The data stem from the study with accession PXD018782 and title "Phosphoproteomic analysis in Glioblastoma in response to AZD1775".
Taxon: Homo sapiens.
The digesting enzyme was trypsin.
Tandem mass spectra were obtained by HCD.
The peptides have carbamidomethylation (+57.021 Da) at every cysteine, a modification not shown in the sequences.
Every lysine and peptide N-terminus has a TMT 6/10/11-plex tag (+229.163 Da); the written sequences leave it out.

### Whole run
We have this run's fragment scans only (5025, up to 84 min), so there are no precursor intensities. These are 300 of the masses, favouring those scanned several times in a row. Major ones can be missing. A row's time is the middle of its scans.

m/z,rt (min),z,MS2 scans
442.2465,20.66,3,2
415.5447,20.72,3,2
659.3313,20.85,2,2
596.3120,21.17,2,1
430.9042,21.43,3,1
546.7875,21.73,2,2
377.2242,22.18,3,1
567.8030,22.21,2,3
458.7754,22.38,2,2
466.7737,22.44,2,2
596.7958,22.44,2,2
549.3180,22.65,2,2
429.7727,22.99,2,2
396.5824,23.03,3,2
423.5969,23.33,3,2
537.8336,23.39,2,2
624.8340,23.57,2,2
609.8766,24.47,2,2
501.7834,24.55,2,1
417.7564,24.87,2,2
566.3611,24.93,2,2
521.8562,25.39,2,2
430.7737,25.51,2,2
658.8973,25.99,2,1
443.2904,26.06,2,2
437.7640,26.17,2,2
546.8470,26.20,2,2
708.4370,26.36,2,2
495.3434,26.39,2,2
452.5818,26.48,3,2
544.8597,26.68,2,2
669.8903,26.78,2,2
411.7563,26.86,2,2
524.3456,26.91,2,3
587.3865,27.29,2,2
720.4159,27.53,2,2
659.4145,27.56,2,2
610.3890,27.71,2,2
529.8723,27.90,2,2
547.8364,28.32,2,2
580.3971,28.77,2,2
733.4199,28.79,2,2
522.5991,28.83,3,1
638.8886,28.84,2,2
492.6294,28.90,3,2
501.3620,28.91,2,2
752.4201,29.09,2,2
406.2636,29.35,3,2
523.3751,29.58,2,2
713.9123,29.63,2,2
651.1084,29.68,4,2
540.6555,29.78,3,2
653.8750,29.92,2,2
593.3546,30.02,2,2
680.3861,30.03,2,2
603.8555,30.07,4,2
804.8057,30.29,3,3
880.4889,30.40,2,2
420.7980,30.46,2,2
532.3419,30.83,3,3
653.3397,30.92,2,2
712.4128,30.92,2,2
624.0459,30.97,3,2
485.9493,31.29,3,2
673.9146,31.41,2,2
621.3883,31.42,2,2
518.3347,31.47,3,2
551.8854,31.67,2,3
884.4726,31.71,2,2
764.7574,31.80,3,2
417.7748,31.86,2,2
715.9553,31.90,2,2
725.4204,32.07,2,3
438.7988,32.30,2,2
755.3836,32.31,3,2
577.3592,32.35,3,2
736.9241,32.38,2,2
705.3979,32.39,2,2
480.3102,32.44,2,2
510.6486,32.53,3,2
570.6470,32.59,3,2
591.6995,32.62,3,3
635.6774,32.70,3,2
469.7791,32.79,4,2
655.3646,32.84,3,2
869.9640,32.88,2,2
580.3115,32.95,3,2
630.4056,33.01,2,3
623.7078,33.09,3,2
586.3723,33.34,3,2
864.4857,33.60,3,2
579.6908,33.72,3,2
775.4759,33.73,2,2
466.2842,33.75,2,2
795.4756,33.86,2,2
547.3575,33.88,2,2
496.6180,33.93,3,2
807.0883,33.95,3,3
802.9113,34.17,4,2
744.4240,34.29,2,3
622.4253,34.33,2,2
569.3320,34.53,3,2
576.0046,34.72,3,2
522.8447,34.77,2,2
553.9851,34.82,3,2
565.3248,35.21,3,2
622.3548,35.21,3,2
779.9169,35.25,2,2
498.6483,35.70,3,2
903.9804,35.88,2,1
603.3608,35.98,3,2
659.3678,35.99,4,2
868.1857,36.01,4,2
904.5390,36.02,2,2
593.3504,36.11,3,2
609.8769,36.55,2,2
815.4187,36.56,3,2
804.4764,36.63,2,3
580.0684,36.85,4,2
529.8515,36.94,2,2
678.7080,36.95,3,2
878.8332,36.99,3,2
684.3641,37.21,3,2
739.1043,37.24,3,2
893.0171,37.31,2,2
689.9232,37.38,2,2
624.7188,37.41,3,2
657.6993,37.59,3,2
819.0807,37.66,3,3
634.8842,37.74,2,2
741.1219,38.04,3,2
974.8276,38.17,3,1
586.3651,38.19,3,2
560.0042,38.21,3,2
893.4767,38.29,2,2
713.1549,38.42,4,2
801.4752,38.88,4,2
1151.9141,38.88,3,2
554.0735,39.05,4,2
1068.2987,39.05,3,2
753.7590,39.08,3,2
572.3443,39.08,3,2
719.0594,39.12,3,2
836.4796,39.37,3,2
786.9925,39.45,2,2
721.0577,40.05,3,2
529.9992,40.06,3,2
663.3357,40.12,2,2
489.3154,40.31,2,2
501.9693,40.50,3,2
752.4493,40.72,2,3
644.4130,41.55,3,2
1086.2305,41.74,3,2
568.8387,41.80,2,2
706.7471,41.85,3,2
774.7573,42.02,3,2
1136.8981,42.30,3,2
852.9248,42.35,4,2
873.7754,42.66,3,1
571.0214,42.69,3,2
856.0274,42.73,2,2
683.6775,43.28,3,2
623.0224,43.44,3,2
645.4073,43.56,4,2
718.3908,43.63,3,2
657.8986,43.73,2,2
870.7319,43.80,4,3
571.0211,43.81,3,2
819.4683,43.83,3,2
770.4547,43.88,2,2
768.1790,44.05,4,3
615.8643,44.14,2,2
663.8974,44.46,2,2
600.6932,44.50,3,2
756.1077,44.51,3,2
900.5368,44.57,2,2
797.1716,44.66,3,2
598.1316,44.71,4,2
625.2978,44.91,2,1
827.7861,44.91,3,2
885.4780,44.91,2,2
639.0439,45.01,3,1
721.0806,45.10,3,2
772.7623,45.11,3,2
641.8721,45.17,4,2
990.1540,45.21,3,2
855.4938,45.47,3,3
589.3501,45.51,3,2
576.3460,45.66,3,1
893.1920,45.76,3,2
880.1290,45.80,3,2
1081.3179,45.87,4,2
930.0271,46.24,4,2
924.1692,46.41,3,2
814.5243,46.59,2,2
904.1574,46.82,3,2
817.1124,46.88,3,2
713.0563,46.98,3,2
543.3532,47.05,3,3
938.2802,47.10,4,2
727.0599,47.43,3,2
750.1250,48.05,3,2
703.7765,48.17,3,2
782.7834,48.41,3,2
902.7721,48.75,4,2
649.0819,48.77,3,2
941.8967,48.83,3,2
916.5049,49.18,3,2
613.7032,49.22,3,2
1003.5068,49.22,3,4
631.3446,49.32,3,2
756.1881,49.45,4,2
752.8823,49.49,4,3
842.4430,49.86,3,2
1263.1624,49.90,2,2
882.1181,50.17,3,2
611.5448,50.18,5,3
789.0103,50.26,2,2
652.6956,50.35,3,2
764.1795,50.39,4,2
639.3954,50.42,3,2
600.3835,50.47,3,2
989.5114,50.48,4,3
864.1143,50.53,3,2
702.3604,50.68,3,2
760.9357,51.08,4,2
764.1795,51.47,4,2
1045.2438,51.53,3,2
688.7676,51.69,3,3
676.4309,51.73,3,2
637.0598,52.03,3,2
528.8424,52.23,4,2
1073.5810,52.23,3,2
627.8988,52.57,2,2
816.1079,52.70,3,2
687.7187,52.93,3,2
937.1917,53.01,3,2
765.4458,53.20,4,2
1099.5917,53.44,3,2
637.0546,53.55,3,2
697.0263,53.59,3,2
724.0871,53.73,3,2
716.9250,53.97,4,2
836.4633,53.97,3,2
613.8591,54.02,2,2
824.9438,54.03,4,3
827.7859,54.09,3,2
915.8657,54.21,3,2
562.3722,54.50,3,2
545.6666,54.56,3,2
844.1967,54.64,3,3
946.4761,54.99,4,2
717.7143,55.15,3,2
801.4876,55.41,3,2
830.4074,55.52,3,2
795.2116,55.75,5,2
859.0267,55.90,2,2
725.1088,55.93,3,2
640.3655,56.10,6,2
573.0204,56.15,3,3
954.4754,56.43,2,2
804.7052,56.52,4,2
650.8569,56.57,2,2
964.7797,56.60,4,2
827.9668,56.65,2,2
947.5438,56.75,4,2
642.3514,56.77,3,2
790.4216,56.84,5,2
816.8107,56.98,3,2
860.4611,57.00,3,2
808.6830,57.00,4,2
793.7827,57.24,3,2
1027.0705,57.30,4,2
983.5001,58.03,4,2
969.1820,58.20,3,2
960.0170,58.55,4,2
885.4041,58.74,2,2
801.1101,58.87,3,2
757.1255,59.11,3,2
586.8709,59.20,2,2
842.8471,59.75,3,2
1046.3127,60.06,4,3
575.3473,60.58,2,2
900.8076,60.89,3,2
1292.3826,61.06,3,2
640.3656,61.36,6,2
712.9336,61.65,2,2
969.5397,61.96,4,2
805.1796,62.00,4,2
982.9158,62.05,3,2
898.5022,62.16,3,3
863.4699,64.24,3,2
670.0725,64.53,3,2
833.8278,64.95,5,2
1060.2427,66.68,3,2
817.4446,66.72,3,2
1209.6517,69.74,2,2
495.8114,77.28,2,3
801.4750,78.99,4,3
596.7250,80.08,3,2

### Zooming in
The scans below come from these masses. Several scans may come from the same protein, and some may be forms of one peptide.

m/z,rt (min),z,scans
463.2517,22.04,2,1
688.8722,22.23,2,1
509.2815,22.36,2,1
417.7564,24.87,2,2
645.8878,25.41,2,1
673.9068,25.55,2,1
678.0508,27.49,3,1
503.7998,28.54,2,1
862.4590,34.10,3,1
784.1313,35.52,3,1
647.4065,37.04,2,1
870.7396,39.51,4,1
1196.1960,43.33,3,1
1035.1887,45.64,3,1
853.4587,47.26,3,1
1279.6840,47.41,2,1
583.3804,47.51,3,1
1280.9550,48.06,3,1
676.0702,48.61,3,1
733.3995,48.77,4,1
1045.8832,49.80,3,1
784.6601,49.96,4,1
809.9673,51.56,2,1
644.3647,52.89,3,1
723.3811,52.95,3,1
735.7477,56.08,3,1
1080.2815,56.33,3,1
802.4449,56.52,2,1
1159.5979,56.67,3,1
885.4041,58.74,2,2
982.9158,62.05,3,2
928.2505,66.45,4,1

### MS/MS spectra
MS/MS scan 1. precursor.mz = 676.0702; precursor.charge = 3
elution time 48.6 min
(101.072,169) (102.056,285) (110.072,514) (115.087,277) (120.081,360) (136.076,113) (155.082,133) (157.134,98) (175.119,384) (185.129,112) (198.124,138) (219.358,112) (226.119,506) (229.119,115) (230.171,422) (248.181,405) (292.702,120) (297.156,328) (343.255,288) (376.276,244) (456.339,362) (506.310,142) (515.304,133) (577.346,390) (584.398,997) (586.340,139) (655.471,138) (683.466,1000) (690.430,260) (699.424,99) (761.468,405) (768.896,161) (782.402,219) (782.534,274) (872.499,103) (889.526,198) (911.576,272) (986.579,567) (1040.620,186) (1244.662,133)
Fragment annotation: 175.119 is y1 +R, 506.310 is y4 +AFL, 577.346 is y5 +A, 690.430 is y6 +L, 761.468 is y7 +A, 889.526 is y8 +Q, 986.579 is y9 +P, 1244.662 is y11 +EE, 343.255 is b1 +L, 456.339 is b2 +L, 584.398 is b3 +Q, 683.466 is b4 +V, 782.534 is b5 +V, 911.576 is b6 +E, 1040.620 is b7 +E, 872.499 is y8-17, 655.471 is a4, 157.134 is internal AL-28, 185.129 is internal AL, 198.124 is internal PQ-28, 226.119 is internal PQ, 229.119 is internal VE, 297.156 is internal PQA, 101.072 is Imm-Q, 102.056 is Imm-E, 120.081 is Imm-F, 230.171 is cleaved tag
Possible identities:
1. LLQVVEEPQALAAFLR (secure)
Protein: Glutamate-rich WD repeat-containing protein 1 (GRWD1, Q9BQ67)

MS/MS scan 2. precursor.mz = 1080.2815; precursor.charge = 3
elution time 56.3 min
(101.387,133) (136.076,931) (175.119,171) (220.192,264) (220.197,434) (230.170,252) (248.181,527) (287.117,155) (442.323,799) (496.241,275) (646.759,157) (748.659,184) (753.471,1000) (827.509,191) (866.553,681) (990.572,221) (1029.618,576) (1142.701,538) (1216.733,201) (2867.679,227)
Fragment annotation: 175.119 is y1 +R, 827.509 is y7, 990.572 is y8 +Y, 1216.733 is y10 +LL, 442.323 is b2 +IV, 753.471 is b5 +PVD, 866.553 is b6 +I, 1029.618 is b7 +Y, 1142.701 is b8 +I, 496.241 is internal PPTAE, 136.076 is Imm-Y, 230.170 is cleaved tag
Possible identities:
1. IVPVDIYIPGCPPTAEALLYGILQLQR (probable)
Protein: NADH dehydrogenase [ubiquinone] iron-sulfur protein 7, mitochondrial (NDUFS7, O75251)

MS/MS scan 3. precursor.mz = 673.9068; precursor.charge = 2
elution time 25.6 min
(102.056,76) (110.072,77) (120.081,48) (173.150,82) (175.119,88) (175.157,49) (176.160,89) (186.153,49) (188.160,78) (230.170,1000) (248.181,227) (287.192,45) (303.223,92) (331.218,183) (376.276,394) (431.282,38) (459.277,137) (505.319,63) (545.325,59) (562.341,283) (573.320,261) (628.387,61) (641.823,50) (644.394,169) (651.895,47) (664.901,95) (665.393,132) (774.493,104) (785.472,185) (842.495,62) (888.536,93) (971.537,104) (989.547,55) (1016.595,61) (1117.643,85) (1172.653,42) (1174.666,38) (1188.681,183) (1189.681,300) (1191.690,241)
Fragment annotation: 376.276 is y1 +K, 505.319 is y2 +E, 562.341 is y3 +G, 774.493 is y5 +VL, 888.536 is y6 +N, 1016.595 is y7 +Q, 331.218 is b1 +T, 459.277 is b2 +Q, 573.320 is b3 +N, 785.472 is b5 +VL, 842.495 is b6 +G, 971.537 is b7 +E, 303.223 is a1, 431.282 is a2, 545.325 is a3, 664.901 is prec-18^2, 665.393 is prec-17^2, 102.056 is Imm-E, 230.170 is cleaved tag
Possible identities:
1. TQNVLGEK (secure)
Protein: Small ribosomal subunit protein uS3 (RPS3, P23396)

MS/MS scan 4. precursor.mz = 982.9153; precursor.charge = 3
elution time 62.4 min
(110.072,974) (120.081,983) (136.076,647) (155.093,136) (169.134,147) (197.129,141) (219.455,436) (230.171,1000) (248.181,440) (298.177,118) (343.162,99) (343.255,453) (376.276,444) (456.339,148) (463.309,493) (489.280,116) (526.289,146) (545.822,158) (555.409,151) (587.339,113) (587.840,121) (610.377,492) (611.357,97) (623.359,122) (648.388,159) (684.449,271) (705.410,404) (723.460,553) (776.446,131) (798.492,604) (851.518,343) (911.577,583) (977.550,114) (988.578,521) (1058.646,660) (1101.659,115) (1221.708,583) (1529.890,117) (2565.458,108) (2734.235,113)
Fragment annotation: 376.276 is y1 +K, 463.309 is y2 +S, 610.377 is y3 +F, 723.460 is y4 +I, 851.518 is y5 +Q, 988.578 is y6 +H, 1101.659 is y7 +L, 1529.890 is y11, 343.255 is b1 +I, 456.339 is b2 +I, 555.409 is b3 +V, 684.449 is b4 +E, 798.492 is b5 +N, 911.577 is b6 +L, 1058.646 is b7 +F, 1221.708 is b8 +Y, 169.134 is internal PV-28, 197.129 is internal PV, 298.177 is internal PVT, 343.162 is internal VEN, 526.289 is internal PVTLD, 110.072 is Imm-H, 120.081 is Imm-F, 136.076 is Imm-Y, 230.171 is cleaved tag
Possible identities:
1. IIVENLFYPVTLDVLHQIFSK (secure)
Protein: Polypyrimidine tract-binding protein 1 (PTBP1, P26599)

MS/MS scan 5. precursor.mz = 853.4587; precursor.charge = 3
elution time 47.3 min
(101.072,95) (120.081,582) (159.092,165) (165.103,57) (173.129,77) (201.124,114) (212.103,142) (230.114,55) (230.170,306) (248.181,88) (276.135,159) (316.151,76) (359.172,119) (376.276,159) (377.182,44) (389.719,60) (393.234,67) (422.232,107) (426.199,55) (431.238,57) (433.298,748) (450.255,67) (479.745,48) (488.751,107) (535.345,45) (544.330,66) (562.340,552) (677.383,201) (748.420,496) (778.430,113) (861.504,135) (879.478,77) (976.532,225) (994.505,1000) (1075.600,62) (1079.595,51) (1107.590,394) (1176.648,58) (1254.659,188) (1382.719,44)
Fragment annotation: 376.276 is y1 +K, 433.298 is y2 +G, 562.340 is y3 +E, 748.420 is y4 +W, 861.504 is y5 +L, 976.532 is y6 +D, 1075.600 is y7 +V, 1176.648 is y8 +T, 393.234 is b1 +Y, 450.255 is b2 +G, 677.383 is b4 +IN, 778.430 is b5 +T, 879.478 is b6 +T, 994.505 is b7 +D, 1107.590 is b8 +I, 1254.659 is b9 +F, 1382.719 is b10 +Q, 544.330 is y3-18, 535.345 is a3, 1079.595 is a8, 173.129 is internal TV-28, 201.124 is internal TV, 212.103 is internal QT-18, 230.114 is internal QT, 276.135 is internal FQ, 316.151 is internal TVD, 359.172 is internal FQT-18, 377.182 is internal FQT, 101.072 is Imm-Q, 120.081 is Imm-F, 159.092 is Imm-W, 230.170 is cleaved tag
Possible identities:
1. YGINTTDIFQTVDLWEGK (secure)
Protein: Transgelin-2 (TAGLN2, P37802)

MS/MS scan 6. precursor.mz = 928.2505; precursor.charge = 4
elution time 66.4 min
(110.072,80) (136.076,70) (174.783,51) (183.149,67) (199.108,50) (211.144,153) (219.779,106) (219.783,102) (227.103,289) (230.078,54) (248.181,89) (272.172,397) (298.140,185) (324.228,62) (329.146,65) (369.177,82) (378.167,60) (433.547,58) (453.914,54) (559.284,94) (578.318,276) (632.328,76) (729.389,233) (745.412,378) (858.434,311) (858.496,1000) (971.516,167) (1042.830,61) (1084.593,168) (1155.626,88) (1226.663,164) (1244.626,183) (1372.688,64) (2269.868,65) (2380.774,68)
Fragment annotation: 272.172 is y2 +PR, 559.284 is y5 +SAE, 729.389 is y7 +GL, 858.434 is y8 +E, 971.516 is y9 +I, 1244.626 is y11 +CL, 1372.688 is y12 +Q, 632.328 is b3 +ICE, 745.412 is b4 +L, 858.496 is b5 +L, 1084.593 is b7 +PE, 1155.626 is b8 +A, 1226.663 is b9 +A, 183.149 is internal LP-28, 199.108 is internal PE-28, 211.144 is internal LP, 227.103 is internal PE, 230.078 is internal ND, 298.140 is internal PEA, 324.228 is internal LLP, 329.146 is internal NDV, 369.177 is internal PEAA, 378.167 is internal DVY, 136.076 is Imm-Y
Possible identities:
1. ICELLPEAAINDVYLAPLLQCLIEGLSAEPR (probable)
Protein: Importin subunit beta-1 (KPNB1, Q14974)

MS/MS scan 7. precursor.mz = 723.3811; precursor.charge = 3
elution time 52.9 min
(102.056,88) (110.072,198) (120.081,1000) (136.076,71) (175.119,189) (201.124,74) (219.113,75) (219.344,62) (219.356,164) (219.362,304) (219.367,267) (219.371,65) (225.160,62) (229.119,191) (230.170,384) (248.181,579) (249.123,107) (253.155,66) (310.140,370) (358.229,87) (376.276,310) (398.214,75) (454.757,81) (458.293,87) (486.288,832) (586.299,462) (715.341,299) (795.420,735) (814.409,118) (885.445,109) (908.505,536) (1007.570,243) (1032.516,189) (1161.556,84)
Fragment annotation: 175.119 is y1 +R, 586.299 is y4 +YFT, 715.341 is y5 +E, 814.409 is y6 +V, 885.445 is y7 +A, 1032.516 is y8 +F, 1161.556 is y9 +E, 358.229 is b1 +Q, 486.288 is b2 +Q, 795.420 is b5 +PPD, 908.505 is b6 +L, 1007.570 is b7 +V, 458.293 is a2, 201.124 is internal DL-28, 219.113 is internal FA, 229.119 is internal DL, 249.123 is internal FT, 310.140 is internal PPD, 102.056 is Imm-E, 120.081 is Imm-F, 136.076 is Imm-Y, 230.170 is cleaved tag
Possible identities:
1. QQPPDLVEFAVEYFTR (secure)
Protein: cAMP-dependent protein kinase type II-alpha regulatory subunit (PRKAR2A, P13861)

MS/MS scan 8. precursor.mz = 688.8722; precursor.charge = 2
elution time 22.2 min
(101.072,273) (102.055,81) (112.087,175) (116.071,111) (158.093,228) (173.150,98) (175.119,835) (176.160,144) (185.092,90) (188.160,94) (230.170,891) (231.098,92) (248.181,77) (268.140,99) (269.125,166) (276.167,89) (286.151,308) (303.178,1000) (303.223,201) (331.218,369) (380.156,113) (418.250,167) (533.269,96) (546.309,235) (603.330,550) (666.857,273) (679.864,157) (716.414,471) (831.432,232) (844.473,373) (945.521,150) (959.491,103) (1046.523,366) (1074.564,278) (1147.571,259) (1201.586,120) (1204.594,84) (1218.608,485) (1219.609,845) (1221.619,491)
Fragment annotation: 175.119 is y1 +R, 303.178 is y2 +Q, 831.432 is y7, 959.491 is y8 +Q, 1046.523 is y9 +S, 331.218 is b1 +T, 418.250 is b2 +S, 546.309 is b3 +Q, 603.330 is b4 +G, 716.414 is b5 +L, 1074.564 is b8 +ETQ, 158.093 is y1-17, 286.151 is y2-17, 303.223 is a1, 679.864 is prec-18^2, 231.098 is internal ET, 101.072 is Imm-Q, 102.055 is Imm-E, 112.087 is Imm-R-17, 230.170 is cleaved tag
Possible identities:
1. TSQGLETQQR (secure)
Protein: Complement C3 (C3, Q2UVX4, Bos taurus), a common contaminant

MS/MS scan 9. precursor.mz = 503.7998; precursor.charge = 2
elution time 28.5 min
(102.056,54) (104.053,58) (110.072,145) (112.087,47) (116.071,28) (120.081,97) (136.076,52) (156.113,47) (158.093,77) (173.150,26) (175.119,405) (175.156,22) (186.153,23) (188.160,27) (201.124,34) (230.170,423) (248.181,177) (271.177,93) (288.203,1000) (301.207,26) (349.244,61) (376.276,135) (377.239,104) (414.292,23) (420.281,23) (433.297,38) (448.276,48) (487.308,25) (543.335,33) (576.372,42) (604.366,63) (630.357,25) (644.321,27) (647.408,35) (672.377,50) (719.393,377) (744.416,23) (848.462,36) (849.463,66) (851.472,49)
Fragment annotation: 175.119 is y1 +R, 288.203 is y2 +I, 630.357 is y6, 377.239 is b1 +F, 448.276 is b2 +A, 604.366 is b4 +GV, 719.393 is b5 +D, 158.093 is y1-17, 271.177 is y2-17, 349.244 is a1, 420.281 is a2, 576.372 is a4, 112.087 is Imm-R-17, 120.081 is Imm-F, 230.170 is cleaved tag
Possible identities:
1. FAGVDIR (favoured)
Protein: Small ribosomal subunit protein uS9 (RPS16, P62249), if the peptide is right

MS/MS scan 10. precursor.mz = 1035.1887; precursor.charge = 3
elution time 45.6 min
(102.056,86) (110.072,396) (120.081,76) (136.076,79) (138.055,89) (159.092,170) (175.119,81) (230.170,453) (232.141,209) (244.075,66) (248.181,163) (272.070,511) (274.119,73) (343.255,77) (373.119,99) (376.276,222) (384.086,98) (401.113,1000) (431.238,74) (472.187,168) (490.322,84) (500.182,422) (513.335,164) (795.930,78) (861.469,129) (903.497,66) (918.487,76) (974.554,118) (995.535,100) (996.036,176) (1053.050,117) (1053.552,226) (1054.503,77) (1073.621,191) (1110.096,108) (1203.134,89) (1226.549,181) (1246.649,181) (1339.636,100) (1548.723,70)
Fragment annotation: 175.119 is y1 +R, 232.141 is y2 +G, 1054.503 is y10, 1226.549 is y12 +GD, 1339.636 is y13 +I, 343.255 is b1 +L, 490.322 is b2 +F, 861.469 is b5 +ENQ, 974.554 is b6 +L, 1073.621 is b7 +V, 102.056 is Imm-E, 110.072 is Imm-H, 120.081 is Imm-F, 230.170 is cleaved tag
Possible identities:
1. LFENQLVGPESIAHIGDVMFTGTADGR (probable)
Protein: Adipocyte plasma membrane-associated protein (APMAP, Q9HDC9)

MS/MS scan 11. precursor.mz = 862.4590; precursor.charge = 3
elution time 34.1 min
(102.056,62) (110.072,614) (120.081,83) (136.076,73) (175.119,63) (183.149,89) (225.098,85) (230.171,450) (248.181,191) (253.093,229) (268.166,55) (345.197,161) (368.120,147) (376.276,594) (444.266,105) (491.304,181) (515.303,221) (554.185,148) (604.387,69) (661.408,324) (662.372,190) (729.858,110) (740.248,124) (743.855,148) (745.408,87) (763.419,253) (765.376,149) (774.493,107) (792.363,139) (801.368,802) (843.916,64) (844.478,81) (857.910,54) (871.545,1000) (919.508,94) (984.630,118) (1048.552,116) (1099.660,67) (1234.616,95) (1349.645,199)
Fragment annotation: 376.276 is y1 +K, 491.304 is y2 +D, 604.387 is y3 +I, 661.408 is y4 +G, 774.493 is y5 +I, 871.545 is y6 +P, 984.630 is y7 +I, 1099.660 is y8 +D, 345.197 is b1 +D, 444.266 is b2 +V, 515.303 is b3 +A, 662.372 is b4 +F, 763.419 is b5 +T, 919.508 is b7 +VG, 1048.552 is b8 +E, 1234.616 is b10 +GE, 1349.645 is b11 +D, 743.855 is b12^2 +H, 801.368 is b13^2 +D, 857.910 is b14^2 +I, 745.408 is b5-18, 844.478 is b6-18, 792.363 is b13-18^2, 225.098 is internal DH-28, 253.093 is internal DH, 268.166 is internal PIG, 368.120 is internal DHD, 102.056 is Imm-E, 110.072 is Imm-H, 120.081 is Imm-F, 230.171 is cleaved tag
Possible identities:
1. DVAFTVGEGEDHDIPIGIDK (secure)
Protein: Peptidyl-prolyl cis-trans isomerase FKBP5 (FKBP5, Q13451)

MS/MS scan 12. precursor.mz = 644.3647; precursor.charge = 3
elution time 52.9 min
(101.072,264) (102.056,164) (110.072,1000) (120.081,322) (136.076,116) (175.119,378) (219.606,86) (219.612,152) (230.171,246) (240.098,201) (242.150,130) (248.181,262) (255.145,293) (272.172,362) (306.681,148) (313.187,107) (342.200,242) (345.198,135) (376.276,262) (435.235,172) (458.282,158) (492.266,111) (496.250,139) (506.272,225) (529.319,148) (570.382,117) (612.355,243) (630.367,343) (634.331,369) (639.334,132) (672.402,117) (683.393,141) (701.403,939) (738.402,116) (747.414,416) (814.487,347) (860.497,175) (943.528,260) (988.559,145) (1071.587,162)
Fragment annotation: 175.119 is y1 +R, 272.172 is y2 +P, 435.235 is y3 +Y, 506.272 is y4 +A, 634.331 is y5 +Q, 747.414 is y6 +L, 860.497 is y7 +L, 988.559 is y8 +Q, 345.198 is b1 +D, 458.282 is b2 +L, 529.319 is b3 +A, 630.367 is b4 +T, 701.403 is b5 +A, 814.487 is b6 +L, 943.528 is b7 +E, 1071.587 is b8 +Q, 255.145 is y2-17, 612.355 is b4-18, 683.393 is b5-18, 242.150 is internal QL, 313.187 is internal LQA, 101.072 is Imm-Q, 102.056 is Imm-E, 136.076 is Imm-Y, 230.171 is cleaved tag
Possible identities:
1. DLATALEQLLQAYPR (secure)
Protein: BH3-interacting domain death agonist (BID, P55957)

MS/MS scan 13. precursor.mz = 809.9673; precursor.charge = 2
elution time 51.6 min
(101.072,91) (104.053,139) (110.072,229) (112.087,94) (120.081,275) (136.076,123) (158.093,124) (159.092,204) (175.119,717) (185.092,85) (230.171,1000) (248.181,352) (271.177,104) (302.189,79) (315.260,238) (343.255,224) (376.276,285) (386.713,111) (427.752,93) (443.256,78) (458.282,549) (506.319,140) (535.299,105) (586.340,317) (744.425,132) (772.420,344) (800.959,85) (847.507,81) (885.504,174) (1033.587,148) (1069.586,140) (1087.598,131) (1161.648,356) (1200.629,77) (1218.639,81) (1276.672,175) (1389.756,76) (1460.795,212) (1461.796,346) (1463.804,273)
Fragment annotation: 175.119 is y1 +R, 847.507 is y7, 1033.587 is y8 +W, 1161.648 is y9 +Q, 1276.672 is y10 +D, 343.255 is b1 +L, 458.282 is b2 +D, 586.340 is b3 +Q, 772.420 is b4 +W, 885.504 is b5 +L, 1087.598 is b7 +TT, 1218.639 is b8 +M, 158.093 is y1-17, 271.177 is y2-17, 1069.586 is b7-18, 1200.629 is b8-18, 315.260 is a1, 744.425 is a4, 800.959 is prec-18^2, 101.072 is Imm-Q, 104.053 is Imm-M, 112.087 is Imm-R-17, 159.092 is Imm-W, 230.171 is cleaved tag
Possible identities:
1. LDQWLTTMLLR (secure)
Protein: Alpha-soluble NSF attachment protein (NAPA, P54920) (or a close relative)

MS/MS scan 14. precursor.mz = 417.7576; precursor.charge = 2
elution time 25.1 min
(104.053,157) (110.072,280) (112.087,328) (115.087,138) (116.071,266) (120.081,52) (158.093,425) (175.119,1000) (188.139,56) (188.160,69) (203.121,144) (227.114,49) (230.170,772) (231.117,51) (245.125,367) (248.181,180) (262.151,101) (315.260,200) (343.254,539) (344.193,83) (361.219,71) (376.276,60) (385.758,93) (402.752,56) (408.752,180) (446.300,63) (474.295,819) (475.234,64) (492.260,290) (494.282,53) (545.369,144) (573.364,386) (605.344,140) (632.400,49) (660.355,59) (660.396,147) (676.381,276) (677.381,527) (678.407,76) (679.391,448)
Fragment annotation: none
Possible identities: unassigned

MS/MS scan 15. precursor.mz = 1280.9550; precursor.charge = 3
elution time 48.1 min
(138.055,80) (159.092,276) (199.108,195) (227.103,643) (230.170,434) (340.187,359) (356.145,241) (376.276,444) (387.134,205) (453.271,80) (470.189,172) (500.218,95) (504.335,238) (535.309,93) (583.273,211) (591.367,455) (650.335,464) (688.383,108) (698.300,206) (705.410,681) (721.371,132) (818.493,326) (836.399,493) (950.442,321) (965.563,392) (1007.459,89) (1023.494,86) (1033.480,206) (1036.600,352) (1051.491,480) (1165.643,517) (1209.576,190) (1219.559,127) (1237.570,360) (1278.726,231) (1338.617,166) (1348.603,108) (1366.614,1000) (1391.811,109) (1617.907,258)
Fragment annotation: 376.276 is y1 +K, 504.335 is y2 +Q, 591.367 is y3 +S, 705.410 is y4 +N, 818.493 is y5 +L, 965.563 is y6 +F, 1036.600 is y7 +A, 1165.643 is y8 +E, 1278.726 is y9 +I, 1391.811 is y10 +L, 1617.907 is y12 +PE, 535.309 is b3 +GFT, 650.335 is b4 +D, 721.371 is b5 +A, 836.399 is b6 +D, 950.442 is b7 +N, 1051.491 is b8 +T, 1237.570 is b9 +W, 1366.614 is b10 +E, 688.383 is y4-17, 1033.480 is b8-18, 1219.559 is b9-18, 1348.603 is b10-18, 1023.494 is a8, 1209.576 is a9, 1338.617 is a10, 199.108 is internal EP-28, 227.103 is internal EP, 340.187 is internal PEL, 356.145 is internal EPE, 387.134 is internal CPE, 453.271 is internal PELI, 470.189 is internal PEEN, 500.218 is internal CPEL, 583.273 is internal PEENL, 698.300 is internal PEENLD, 159.092 is Imm-W, 230.170 is cleaved tag
Possible identities:
1. GFTDADNTWEPEENLDCPELIEAFLNSQK (secure)
Protein: Chromobox protein homolog 3 (CBX3, Q13185)

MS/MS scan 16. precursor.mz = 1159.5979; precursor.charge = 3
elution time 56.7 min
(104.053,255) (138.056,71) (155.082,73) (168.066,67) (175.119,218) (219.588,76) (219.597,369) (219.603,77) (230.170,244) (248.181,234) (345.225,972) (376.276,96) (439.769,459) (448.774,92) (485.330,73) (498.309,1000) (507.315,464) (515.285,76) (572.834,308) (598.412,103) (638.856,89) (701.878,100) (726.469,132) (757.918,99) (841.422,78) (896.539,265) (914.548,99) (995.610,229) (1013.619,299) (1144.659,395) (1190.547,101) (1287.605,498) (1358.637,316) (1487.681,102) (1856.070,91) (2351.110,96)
Fragment annotation: 175.119 is y1 +R, 345.225 is y3 +GI, 841.422 is y7, 1190.547 is y10 +GEY, 1287.605 is y11 +P, 1358.637 is y12 +A, 1487.681 is y13 +E, 485.330 is b3 +ALA, 598.412 is b4 +L, 726.469 is b6 +GA, 914.548 is b8 +ST, 1013.619 is b9 +V, 1144.659 is b10 +M, 896.539 is b8-18, 995.610 is b9-18, 155.082 is internal PG, 104.053 is Imm-M, 230.170 is cleaved tag
Possible identities:
1. ALALGASTVMMGSLLAATTEAPGEYFFSDGIR (probable)
Protein: Inosine-5'-monophosphate dehydrogenase 2 (IMPDH2, P12268)

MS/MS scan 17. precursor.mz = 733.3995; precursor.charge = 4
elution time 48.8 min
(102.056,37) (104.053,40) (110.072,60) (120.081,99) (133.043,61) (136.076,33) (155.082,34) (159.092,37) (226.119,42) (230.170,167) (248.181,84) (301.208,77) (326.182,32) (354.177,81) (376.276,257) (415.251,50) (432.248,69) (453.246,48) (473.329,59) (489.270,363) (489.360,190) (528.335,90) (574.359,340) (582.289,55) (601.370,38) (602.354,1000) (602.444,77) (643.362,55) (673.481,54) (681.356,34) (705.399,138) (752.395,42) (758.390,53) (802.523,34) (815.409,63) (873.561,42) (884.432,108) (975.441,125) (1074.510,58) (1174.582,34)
Fragment annotation: none
Possible identities: no peptide assigned

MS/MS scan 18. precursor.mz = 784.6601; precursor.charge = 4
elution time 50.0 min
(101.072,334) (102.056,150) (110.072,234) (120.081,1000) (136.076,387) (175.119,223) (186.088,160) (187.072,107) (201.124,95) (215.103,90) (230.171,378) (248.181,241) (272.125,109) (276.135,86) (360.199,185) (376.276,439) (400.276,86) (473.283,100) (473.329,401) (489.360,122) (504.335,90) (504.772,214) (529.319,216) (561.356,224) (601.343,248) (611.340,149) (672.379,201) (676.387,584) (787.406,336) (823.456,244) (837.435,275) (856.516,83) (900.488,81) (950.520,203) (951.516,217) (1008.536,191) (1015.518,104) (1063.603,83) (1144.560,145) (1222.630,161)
Fragment annotation: 175.119 is y1 +R, 360.199 is y3 +GQ, 473.283 is y4 +I, 601.343 is y6 +GA, 672.379 is y7 +A, 787.406 is y8 +D, 900.488 is y9 +I, 1015.518 is y10 +D, 1144.560 is y11 +E, 400.276 is b2 +VA, 529.319 is b3 +E, 676.387 is b4 +F, 823.456 is b5 +F, 951.516 is b6 +Q, 1008.536 is b7 +G, 1222.630 is b9 +VD, 186.088 is internal QG, 187.072 is internal DA, 215.103 is internal VD, 272.125 is internal GVD, 276.135 is internal FQ, 101.072 is Imm-Q, 102.056 is Imm-E, 120.081 is Imm-F, 230.171 is cleaved tag
Possible identities:
1. VAEFFQGVDVIVNASSVEDIDAGAIGQR (secure)
Protein: Drebrin (DBN1, Q16643)

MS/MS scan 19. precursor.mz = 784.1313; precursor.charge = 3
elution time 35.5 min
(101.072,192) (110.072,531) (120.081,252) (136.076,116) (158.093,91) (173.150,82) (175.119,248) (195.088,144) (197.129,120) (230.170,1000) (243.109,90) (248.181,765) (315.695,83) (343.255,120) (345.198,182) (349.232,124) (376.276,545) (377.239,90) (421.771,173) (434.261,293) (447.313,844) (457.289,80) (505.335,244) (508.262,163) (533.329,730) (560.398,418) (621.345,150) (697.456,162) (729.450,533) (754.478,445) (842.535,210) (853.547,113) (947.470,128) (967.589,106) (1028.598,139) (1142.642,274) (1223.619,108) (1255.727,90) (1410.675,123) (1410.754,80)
Fragment annotation: 376.276 is y1 +K, 447.313 is y2 +A, 560.398 is y3 +I, 697.456 is y4 +H, 349.232 is y4^2, 754.478 is y5 +G, 853.547 is y6 +V, 967.589 is y7 +N, 377.239 is b1 +F, 434.261 is b2 +G, 533.329 is b3 +V, 729.450 is b5 +PV, 842.535 is b6 +I, 1028.598 is b8 +AD, 1142.642 is b10 +GG, 1255.727 is b11 +I, 505.335 is a3, 195.088 is internal GH, 197.129 is internal VP, 243.109 is internal QN, 101.072 is Imm-Q, 110.072 is Imm-H, 120.081 is Imm-F, 230.170 is cleaved tag
Possible identities:
1. FGVPVIADGGIQNVGHIAK (secure)
Protein: Inosine-5'-monophosphate dehydrogenase 2 (IMPDH2, P12268)

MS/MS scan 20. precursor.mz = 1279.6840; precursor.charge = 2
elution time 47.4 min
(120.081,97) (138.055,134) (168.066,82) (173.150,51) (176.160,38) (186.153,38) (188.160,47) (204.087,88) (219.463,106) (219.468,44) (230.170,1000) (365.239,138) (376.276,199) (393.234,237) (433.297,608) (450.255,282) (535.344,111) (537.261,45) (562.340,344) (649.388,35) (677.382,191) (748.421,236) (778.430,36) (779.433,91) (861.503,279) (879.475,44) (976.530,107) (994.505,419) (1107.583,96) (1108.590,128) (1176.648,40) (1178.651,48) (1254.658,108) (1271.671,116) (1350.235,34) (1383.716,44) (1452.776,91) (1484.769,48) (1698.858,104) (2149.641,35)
Same neutral mass as scan 5, in a different charge state and at about the same time. Recurring here: scan 5's b9, y1, y2, y3, y4, y5, y6 and y8.
Fragment annotation: 376.276 is y1 +K, 433.297 is y2 +G, 562.340 is y3 +E, 748.421 is y4 +W, 861.503 is y5 +L, 976.530 is y6 +D, 1176.648 is y8 +TV, 393.234 is b1 +Y, 450.255 is b2 +G, 677.382 is b4 +IN, 778.430 is b5 +T, 879.475 is b6 +T, 994.505 is b7 +D, 1107.583 is b8 +I, 1254.658 is b9 +F, 365.239 is a1, 535.344 is a3, 649.388 is a4, 120.081 is Imm-F, 230.170 is cleaved tag, 1108.590 is b8 isotope
Possible identities:
1. YGINTTDIFQTVDLWEGK (secure)
Protein: Transgelin-2 (TAGLN2, P37802)

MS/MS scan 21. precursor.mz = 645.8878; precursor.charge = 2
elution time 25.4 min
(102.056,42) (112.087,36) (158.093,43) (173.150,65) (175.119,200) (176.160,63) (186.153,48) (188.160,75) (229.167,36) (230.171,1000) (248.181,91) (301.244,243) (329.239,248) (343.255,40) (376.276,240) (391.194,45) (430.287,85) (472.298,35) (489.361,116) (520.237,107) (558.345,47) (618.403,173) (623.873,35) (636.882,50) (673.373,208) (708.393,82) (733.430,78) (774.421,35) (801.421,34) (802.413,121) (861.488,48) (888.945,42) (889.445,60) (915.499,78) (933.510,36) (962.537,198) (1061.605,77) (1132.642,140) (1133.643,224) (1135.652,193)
Fragment annotation: 376.276 is y1 +K, 489.361 is y2 +L, 618.403 is y3 +E, 733.430 is y4 +D, 861.488 is y5 +Q, 962.537 is y6 +T, 329.239 is b1 +V, 430.287 is b2 +T, 558.345 is b3 +Q, 673.373 is b4 +D, 802.413 is b5 +E, 915.499 is b6 +L, 301.244 is a1, 774.421 is a5, 636.882 is prec-18^2, 102.056 is Imm-E, 230.171 is cleaved tag
Possible identities:
1. VTQDELK (secure)
Protein: Nucleolin (NCL, P19338)

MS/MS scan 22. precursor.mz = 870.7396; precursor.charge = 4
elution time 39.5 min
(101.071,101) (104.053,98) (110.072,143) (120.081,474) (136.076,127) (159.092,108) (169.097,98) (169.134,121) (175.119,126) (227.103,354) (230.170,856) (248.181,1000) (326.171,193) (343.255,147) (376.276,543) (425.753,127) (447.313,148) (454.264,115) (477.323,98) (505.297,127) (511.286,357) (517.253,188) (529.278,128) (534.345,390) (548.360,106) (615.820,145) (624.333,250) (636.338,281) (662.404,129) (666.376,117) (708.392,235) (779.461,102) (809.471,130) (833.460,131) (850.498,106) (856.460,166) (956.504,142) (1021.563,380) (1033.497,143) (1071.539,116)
Fragment annotation: 376.276 is y1 +K, 956.504 is y8, 856.460 is y15^2, 666.376 is b4, 779.461 is b5 +L, 850.498 is b6 +A, 425.753 is b6^2, 454.264 is b7^2 +G, 1021.563 is b8 +N, 511.286 is b8^2, 326.171 is internal PDL, 529.278 is internal PAFNV, 110.072 is Imm-H, 120.081 is Imm-F, 230.170 is cleaved tag
Possible identities:
1. HIADLAGNPDLILPVPAFNVINGGSHAGNK (probable)
Protein: Beta-enolase (ENO3, P13929)

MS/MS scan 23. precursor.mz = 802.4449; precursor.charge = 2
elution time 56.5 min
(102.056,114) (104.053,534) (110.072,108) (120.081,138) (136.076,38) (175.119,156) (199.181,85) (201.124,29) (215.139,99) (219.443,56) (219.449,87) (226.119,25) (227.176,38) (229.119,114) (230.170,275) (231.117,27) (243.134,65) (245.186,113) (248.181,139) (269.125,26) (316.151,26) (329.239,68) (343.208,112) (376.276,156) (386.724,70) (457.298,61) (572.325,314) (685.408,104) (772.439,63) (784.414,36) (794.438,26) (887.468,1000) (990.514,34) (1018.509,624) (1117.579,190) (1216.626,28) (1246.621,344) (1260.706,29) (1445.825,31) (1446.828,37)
Fragment annotation: 245.186 is y2 +LI, 329.239 is b1 +V, 457.298 is b2 +Q, 572.325 is b3 +D, 685.408 is b4 +L, 772.439 is b5 +S, 887.468 is b6 +D, 1018.509 is b7 +M, 1117.579 is b8 +V, 1246.621 is b9 +E, 227.176 is y2-18, 990.514 is a7, 201.124 is internal LS, 215.139 is internal EI-28, 229.119 is internal DL, 231.117 is internal MV, 243.134 is internal EI, 316.151 is internal DLS, 102.056 is Imm-E, 104.053 is Imm-M, 230.170 is cleaved tag
Possible identities:
1. VQDLSDMVEILI (secure)
Protein: Angiomotin-like protein 2 (AMOTL2, Q9Y2J4)

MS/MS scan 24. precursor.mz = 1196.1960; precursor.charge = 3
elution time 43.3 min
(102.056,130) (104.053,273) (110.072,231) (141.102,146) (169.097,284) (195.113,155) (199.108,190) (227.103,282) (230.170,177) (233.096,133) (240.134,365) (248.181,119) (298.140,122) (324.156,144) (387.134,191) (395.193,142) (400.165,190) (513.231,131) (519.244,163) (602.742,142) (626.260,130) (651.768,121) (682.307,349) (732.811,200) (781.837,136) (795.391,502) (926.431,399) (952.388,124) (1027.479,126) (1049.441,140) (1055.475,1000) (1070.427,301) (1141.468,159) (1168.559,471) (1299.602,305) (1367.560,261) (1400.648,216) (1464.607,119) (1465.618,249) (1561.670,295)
Fragment annotation: 513.231 is y4, 1070.427 is y9, 1141.468 is y10 +A, 1367.560 is y12 +PE, 1464.607 is y13 +P, 732.811 is y13^2, 1561.670 is y14 +P, 519.244 is b2 +CE, 682.307 is b3 +Y, 795.391 is b4 +L, 926.431 is b5 +M, 1055.475 is b6 +E, 1168.559 is b7 +L, 1299.602 is b8 +M, 1400.648 is b9 +T, 1027.479 is a6, 141.102 is internal PA-28, 169.097 is internal PA, 195.113 is internal PP, 199.108 is internal TP, 227.103 is internal PE, 233.096 is internal MT, 240.134 is internal PAA, 298.140 is internal PEA, 324.156 is internal PEP, 387.134 is internal CPE, 395.193 is internal PPEA, 400.165 is internal PAAC, 626.260 is internal PAACPE, 102.056 is Imm-E, 104.053 is Imm-M, 110.072 is Imm-H, 230.170 is cleaved tag
Possible identities:
1. CEYLMELMTPAACPEPPPEAPTEDDHDEL (secure)
Protein: Glucosidase 2 subunit beta (PRKCSH, P14314)

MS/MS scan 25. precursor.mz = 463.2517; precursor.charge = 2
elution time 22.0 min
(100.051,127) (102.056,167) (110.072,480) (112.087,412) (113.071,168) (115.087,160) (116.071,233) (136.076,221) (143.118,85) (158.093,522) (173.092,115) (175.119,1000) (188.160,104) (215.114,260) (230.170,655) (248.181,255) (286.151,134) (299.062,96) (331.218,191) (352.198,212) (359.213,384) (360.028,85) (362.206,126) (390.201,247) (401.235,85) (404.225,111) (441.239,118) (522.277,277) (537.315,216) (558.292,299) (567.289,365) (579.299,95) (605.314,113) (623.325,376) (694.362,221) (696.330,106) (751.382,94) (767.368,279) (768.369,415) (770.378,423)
Fragment annotation: none
Possible identities: unknown

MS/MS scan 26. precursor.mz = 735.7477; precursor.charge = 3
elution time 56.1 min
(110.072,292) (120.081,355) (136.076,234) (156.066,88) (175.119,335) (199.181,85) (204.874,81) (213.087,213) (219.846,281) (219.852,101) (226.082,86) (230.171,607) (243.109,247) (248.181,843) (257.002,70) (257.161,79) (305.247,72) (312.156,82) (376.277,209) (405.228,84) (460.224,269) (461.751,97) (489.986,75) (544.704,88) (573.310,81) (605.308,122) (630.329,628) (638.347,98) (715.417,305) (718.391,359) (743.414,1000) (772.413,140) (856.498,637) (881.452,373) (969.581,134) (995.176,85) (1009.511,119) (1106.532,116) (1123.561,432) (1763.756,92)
Fragment annotation: 175.119 is y1 +R, 405.228 is y3 +MV, 605.308 is y5 +AE, 718.391 is y6 +I, 881.452 is y7 +Y, 1009.511 is y8 +Q, 1123.561 is y9 +N, 460.224 is b2 +DD, 573.310 is b3 +I, 630.329 is b4 +G, 743.414 is b5 +I, 856.498 is b6 +I, 969.581 is b7 +L, 257.161 is y2-17, 1106.532 is y9-17, 715.417 is a5, 243.109 is internal NQ, 136.076 is Imm-Y, 230.171 is cleaved tag
Possible identities:
1. DDIGIILINQYIAEMVR (secure)
Protein: V-type proton ATPase subunit F (ATP6V1F, Q16864)

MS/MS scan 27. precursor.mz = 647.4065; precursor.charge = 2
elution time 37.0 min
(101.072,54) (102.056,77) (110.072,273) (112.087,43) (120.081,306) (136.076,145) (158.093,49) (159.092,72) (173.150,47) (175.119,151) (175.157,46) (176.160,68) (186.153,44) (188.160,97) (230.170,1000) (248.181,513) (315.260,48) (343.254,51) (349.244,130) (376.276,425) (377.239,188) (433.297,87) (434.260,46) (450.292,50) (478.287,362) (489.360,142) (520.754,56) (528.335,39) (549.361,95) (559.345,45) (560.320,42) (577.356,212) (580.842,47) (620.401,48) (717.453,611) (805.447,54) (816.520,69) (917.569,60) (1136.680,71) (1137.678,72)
Fragment annotation: 376.276 is y1 +K, 489.360 is y2 +L, 620.401 is y3 +M, 717.453 is y4 +P, 816.520 is y5 +V, 917.569 is y6 +T, 377.239 is b1 +F, 478.287 is b2 +T, 577.356 is b3 +V, 805.447 is b5 +PM, 559.345 is b3-18, 349.244 is a1, 450.292 is a2, 549.361 is a3, 120.081 is Imm-F, 230.170 is cleaved tag
Possible identities:
1. FTVPMLK (secure)
Protein: X-ray repair cross-complementing protein 6 (XRCC6, P12956)

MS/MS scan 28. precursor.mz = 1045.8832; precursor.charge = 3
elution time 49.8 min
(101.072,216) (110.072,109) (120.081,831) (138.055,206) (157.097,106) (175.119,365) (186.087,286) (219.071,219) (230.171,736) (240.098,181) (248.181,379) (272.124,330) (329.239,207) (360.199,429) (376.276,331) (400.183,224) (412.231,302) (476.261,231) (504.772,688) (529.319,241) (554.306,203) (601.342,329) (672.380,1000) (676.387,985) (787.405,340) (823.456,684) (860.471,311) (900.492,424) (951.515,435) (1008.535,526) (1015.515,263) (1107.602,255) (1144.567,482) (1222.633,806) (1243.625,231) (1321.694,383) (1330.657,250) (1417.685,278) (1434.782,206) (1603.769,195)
Same neutral mass as scan 18, in a different charge state and at about the same time. The peaks in common include that scan's y1, y3, y6, y7, y8, y9, y10 and y11.
Fragment annotation: 175.119 is y1 +R, 360.199 is y3 +GQ, 601.342 is y6 +GAI, 672.380 is y7 +A, 787.405 is y8 +D, 900.492 is y9 +I, 1015.515 is y10 +D, 1144.567 is y11 +E, 1243.625 is y12 +V, 1330.657 is y13 +S, 1417.685 is y14 +S, 329.239 is b1 +V, 529.319 is b3 +AE, 676.387 is b4 +F, 823.456 is b5 +F, 951.515 is b6 +Q, 1008.535 is b7 +G, 1107.602 is b8 +V, 1222.633 is b9 +D, 1321.694 is b10 +V, 1434.782 is b11 +I, 157.097 is internal GV, 186.087 is internal QG, 272.124 is internal GVD, 400.183 is internal QGVD, 101.072 is Imm-Q, 120.081 is Imm-F, 230.171 is cleaved tag
Possible identities:
1. VAEFFQGVDVIVNASSVEDIDAGAIGQR (secure)
Protein: Drebrin (DBN1, Q16643)

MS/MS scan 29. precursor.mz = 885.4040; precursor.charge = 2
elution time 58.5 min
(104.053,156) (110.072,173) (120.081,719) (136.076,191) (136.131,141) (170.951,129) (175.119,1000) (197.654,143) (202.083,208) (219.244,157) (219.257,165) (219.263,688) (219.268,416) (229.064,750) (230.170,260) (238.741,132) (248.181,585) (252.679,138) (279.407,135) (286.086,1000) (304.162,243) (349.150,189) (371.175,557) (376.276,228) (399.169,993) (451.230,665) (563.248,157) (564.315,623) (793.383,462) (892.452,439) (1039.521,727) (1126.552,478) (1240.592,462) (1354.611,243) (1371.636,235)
Fragment annotation: none
Possible identities: unidentified

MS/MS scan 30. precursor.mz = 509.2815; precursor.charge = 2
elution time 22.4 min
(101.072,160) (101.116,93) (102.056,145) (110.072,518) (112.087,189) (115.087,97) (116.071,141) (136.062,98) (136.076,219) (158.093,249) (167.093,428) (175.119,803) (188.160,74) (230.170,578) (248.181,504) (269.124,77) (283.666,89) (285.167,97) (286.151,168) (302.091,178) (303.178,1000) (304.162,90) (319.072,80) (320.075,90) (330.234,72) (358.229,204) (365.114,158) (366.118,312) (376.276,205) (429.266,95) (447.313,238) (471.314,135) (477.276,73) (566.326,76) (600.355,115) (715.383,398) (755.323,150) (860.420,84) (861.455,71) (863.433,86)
Fragment annotation: 175.119 is y1 +R, 303.178 is y2 +Q, 358.229 is b2 +GA, 471.314 is b3 +I, 600.355 is b4 +E, 715.383 is b5 +D, 158.093 is y1-17, 285.167 is y2-18, 286.151 is y2-17, 330.234 is a2, 101.072 is Imm-Q, 102.056 is Imm-E, 112.087 is Imm-R-17, 230.170 is cleaved tag
Possible identities:
1. GAIEDQR (probable)
Protein: Angiomotin-like protein 2 (AMOTL2, Q9Y2J4)

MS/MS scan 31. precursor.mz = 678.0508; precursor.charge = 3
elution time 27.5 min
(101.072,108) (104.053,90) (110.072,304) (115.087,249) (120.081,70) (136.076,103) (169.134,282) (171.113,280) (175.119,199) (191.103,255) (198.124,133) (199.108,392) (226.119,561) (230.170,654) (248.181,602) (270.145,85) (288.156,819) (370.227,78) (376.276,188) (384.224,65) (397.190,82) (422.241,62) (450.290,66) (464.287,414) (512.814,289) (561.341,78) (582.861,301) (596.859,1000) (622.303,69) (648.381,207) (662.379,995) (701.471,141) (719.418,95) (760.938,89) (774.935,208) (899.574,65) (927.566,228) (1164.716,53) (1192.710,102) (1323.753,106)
Fragment annotation: 191.103 is y2 +TA, 288.156 is y3 +P, 701.471 is b3 +GGK, 927.566 is b5 +PE, 464.287 is b5^2, 512.814 is b6^2 +P, 561.341 is b7^2 +P, 1192.710 is b8 +A, 596.859 is b8^2, 1323.753 is b9 +M, 662.379 is b9^2, 774.935 is b11^2 +PQ, 270.145 is y3-18, 899.574 is a5, 1164.716 is a8, 171.113 is internal PT-28, 198.124 is internal PQ-28, 199.108 is internal PT, 226.119 is internal PQ, 397.190 is internal PPAM, 422.241 is internal PQPV, 622.303 is internal PPAMPQ, 101.072 is Imm-Q, 104.053 is Imm-M, 230.170 is cleaved tag
Possible identities:
1. GGKPEPPAMPQPVPTA (secure)
Protein: Small ribosomal subunit protein uS3 (RPS3, P23396)

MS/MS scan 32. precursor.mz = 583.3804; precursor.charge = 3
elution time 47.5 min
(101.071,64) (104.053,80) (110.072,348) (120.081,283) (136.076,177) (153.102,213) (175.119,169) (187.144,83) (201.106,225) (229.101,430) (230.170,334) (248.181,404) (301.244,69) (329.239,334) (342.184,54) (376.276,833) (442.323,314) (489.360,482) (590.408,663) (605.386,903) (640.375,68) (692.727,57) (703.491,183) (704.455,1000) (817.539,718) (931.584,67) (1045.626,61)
Fragment annotation: 376.276 is y1 +K, 489.360 is y2 +I, 590.408 is y3 +T, 703.491 is y4 +L, 931.584 is y6 +PM, 329.239 is b1 +V, 442.323 is b2 +I, 605.386 is b3 +Y, 704.455 is b4 +V, 817.539 is b5 +L, 1045.626 is b7 +PM, 301.244 is a1, 201.106 is internal PM-28, 229.101 is internal PM, 342.184 is internal LPM, 104.053 is Imm-M, 136.076 is Imm-Y, 230.170 is cleaved tag
Possible identities:
1. VIYVLPMLTIK (secure)
Protein: Leucine--tRNA ligase, cytoplasmic (LARS1, Q9P2J5)

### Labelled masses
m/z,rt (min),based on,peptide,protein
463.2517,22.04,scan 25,unassigned,-
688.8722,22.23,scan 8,TSQGLETQQR,"C3 of Bos taurus, a contaminant"
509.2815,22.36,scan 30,GAIEDQR,AMOTL2
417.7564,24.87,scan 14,unassigned,-
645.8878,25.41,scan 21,VTQDELK,NCL
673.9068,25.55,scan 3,TQNVLGEK,RPS3
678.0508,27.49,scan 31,GGKPEPPAMPQPVPTA,RPS3
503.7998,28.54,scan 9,FAGVDIR (uncertain),"RPS16, if the peptide is right"
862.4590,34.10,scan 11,DVAFTVGEGEDHDIPIGIDK,FKBP5
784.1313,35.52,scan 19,FGVPVIADGGIQNVGHIAK,IMPDH2
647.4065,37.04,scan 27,FTVPMLK,XRCC6
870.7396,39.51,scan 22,HIADLAGNPDLILPVPAFNVINGGSHAGNK,ENO3
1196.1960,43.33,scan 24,CEYLMELMTPAACPEPPPEAPTEDDHDEL,PRKCSH
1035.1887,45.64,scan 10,LFENQLVGPESIAHIGDVMFTGTADGR,APMAP
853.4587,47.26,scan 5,YGINTTDIFQTVDLWEGK,TAGLN2
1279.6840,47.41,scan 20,YGINTTDIFQTVDLWEGK,TAGLN2
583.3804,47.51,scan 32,VIYVLPMLTIK,LARS1
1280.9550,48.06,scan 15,GFTDADNTWEPEENLDCPELIEAFLNSQK,CBX3
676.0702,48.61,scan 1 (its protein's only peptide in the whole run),LLQVVEEPQALAAFLR,GRWD1 (rests on one peptide)
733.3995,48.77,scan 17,unassigned,-
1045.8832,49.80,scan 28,VAEFFQGVDVIVNASSVEDIDAGAIGQR,DBN1
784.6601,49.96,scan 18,VAEFFQGVDVIVNASSVEDIDAGAIGQR,DBN1
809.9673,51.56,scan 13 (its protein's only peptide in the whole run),LDQWLTTMLLR,NAPA (or a close relative) (rests on one peptide)
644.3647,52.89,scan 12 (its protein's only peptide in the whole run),DLATALEQLLQAYPR,BID (rests on one peptide)
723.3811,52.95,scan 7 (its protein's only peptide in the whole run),QQPPDLVEFAVEYFTR,PRKAR2A (rests on one peptide)
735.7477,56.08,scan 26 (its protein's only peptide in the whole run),DDIGIILINQYIAEMVR,ATP6V1F (rests on one peptide)
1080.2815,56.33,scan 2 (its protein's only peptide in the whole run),IVPVDIYIPGCPPTAEALLYGILQLQR,NDUFS7 (rests on one peptide)
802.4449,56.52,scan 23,VQDLSDMVEILI,AMOTL2
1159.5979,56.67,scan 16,ALALGASTVMMGSLLAATTEAPGEYFFSDGIR,IMPDH2
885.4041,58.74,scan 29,unassigned,-
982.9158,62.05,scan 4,IIVENLFYPVTLDVLHQIFSK,PTBP1
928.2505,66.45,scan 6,ICELLPEAAINDVYLAPLLQCLIEGLSAEPR,KPNB1

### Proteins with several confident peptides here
- Scans 3 and 31: 2 peptides of Small ribosomal subunit protein uS3 (RPS3, P23396). These scans cover residues 55-62 and 228-243 of its 243 residues.
- Scans 16 and 19: 2 peptides of Inosine-5'-monophosphate dehydrogenase 2 (IMPDH2, P12268). These scans cover residues 357-407 of its 514 residues.
- Scans 23 and 30: 2 peptides of Angiomotin-like protein 2 (AMOTL2, Q9Y2J4). These scans cover residues 446-452 and 768-779 of its 779 residues.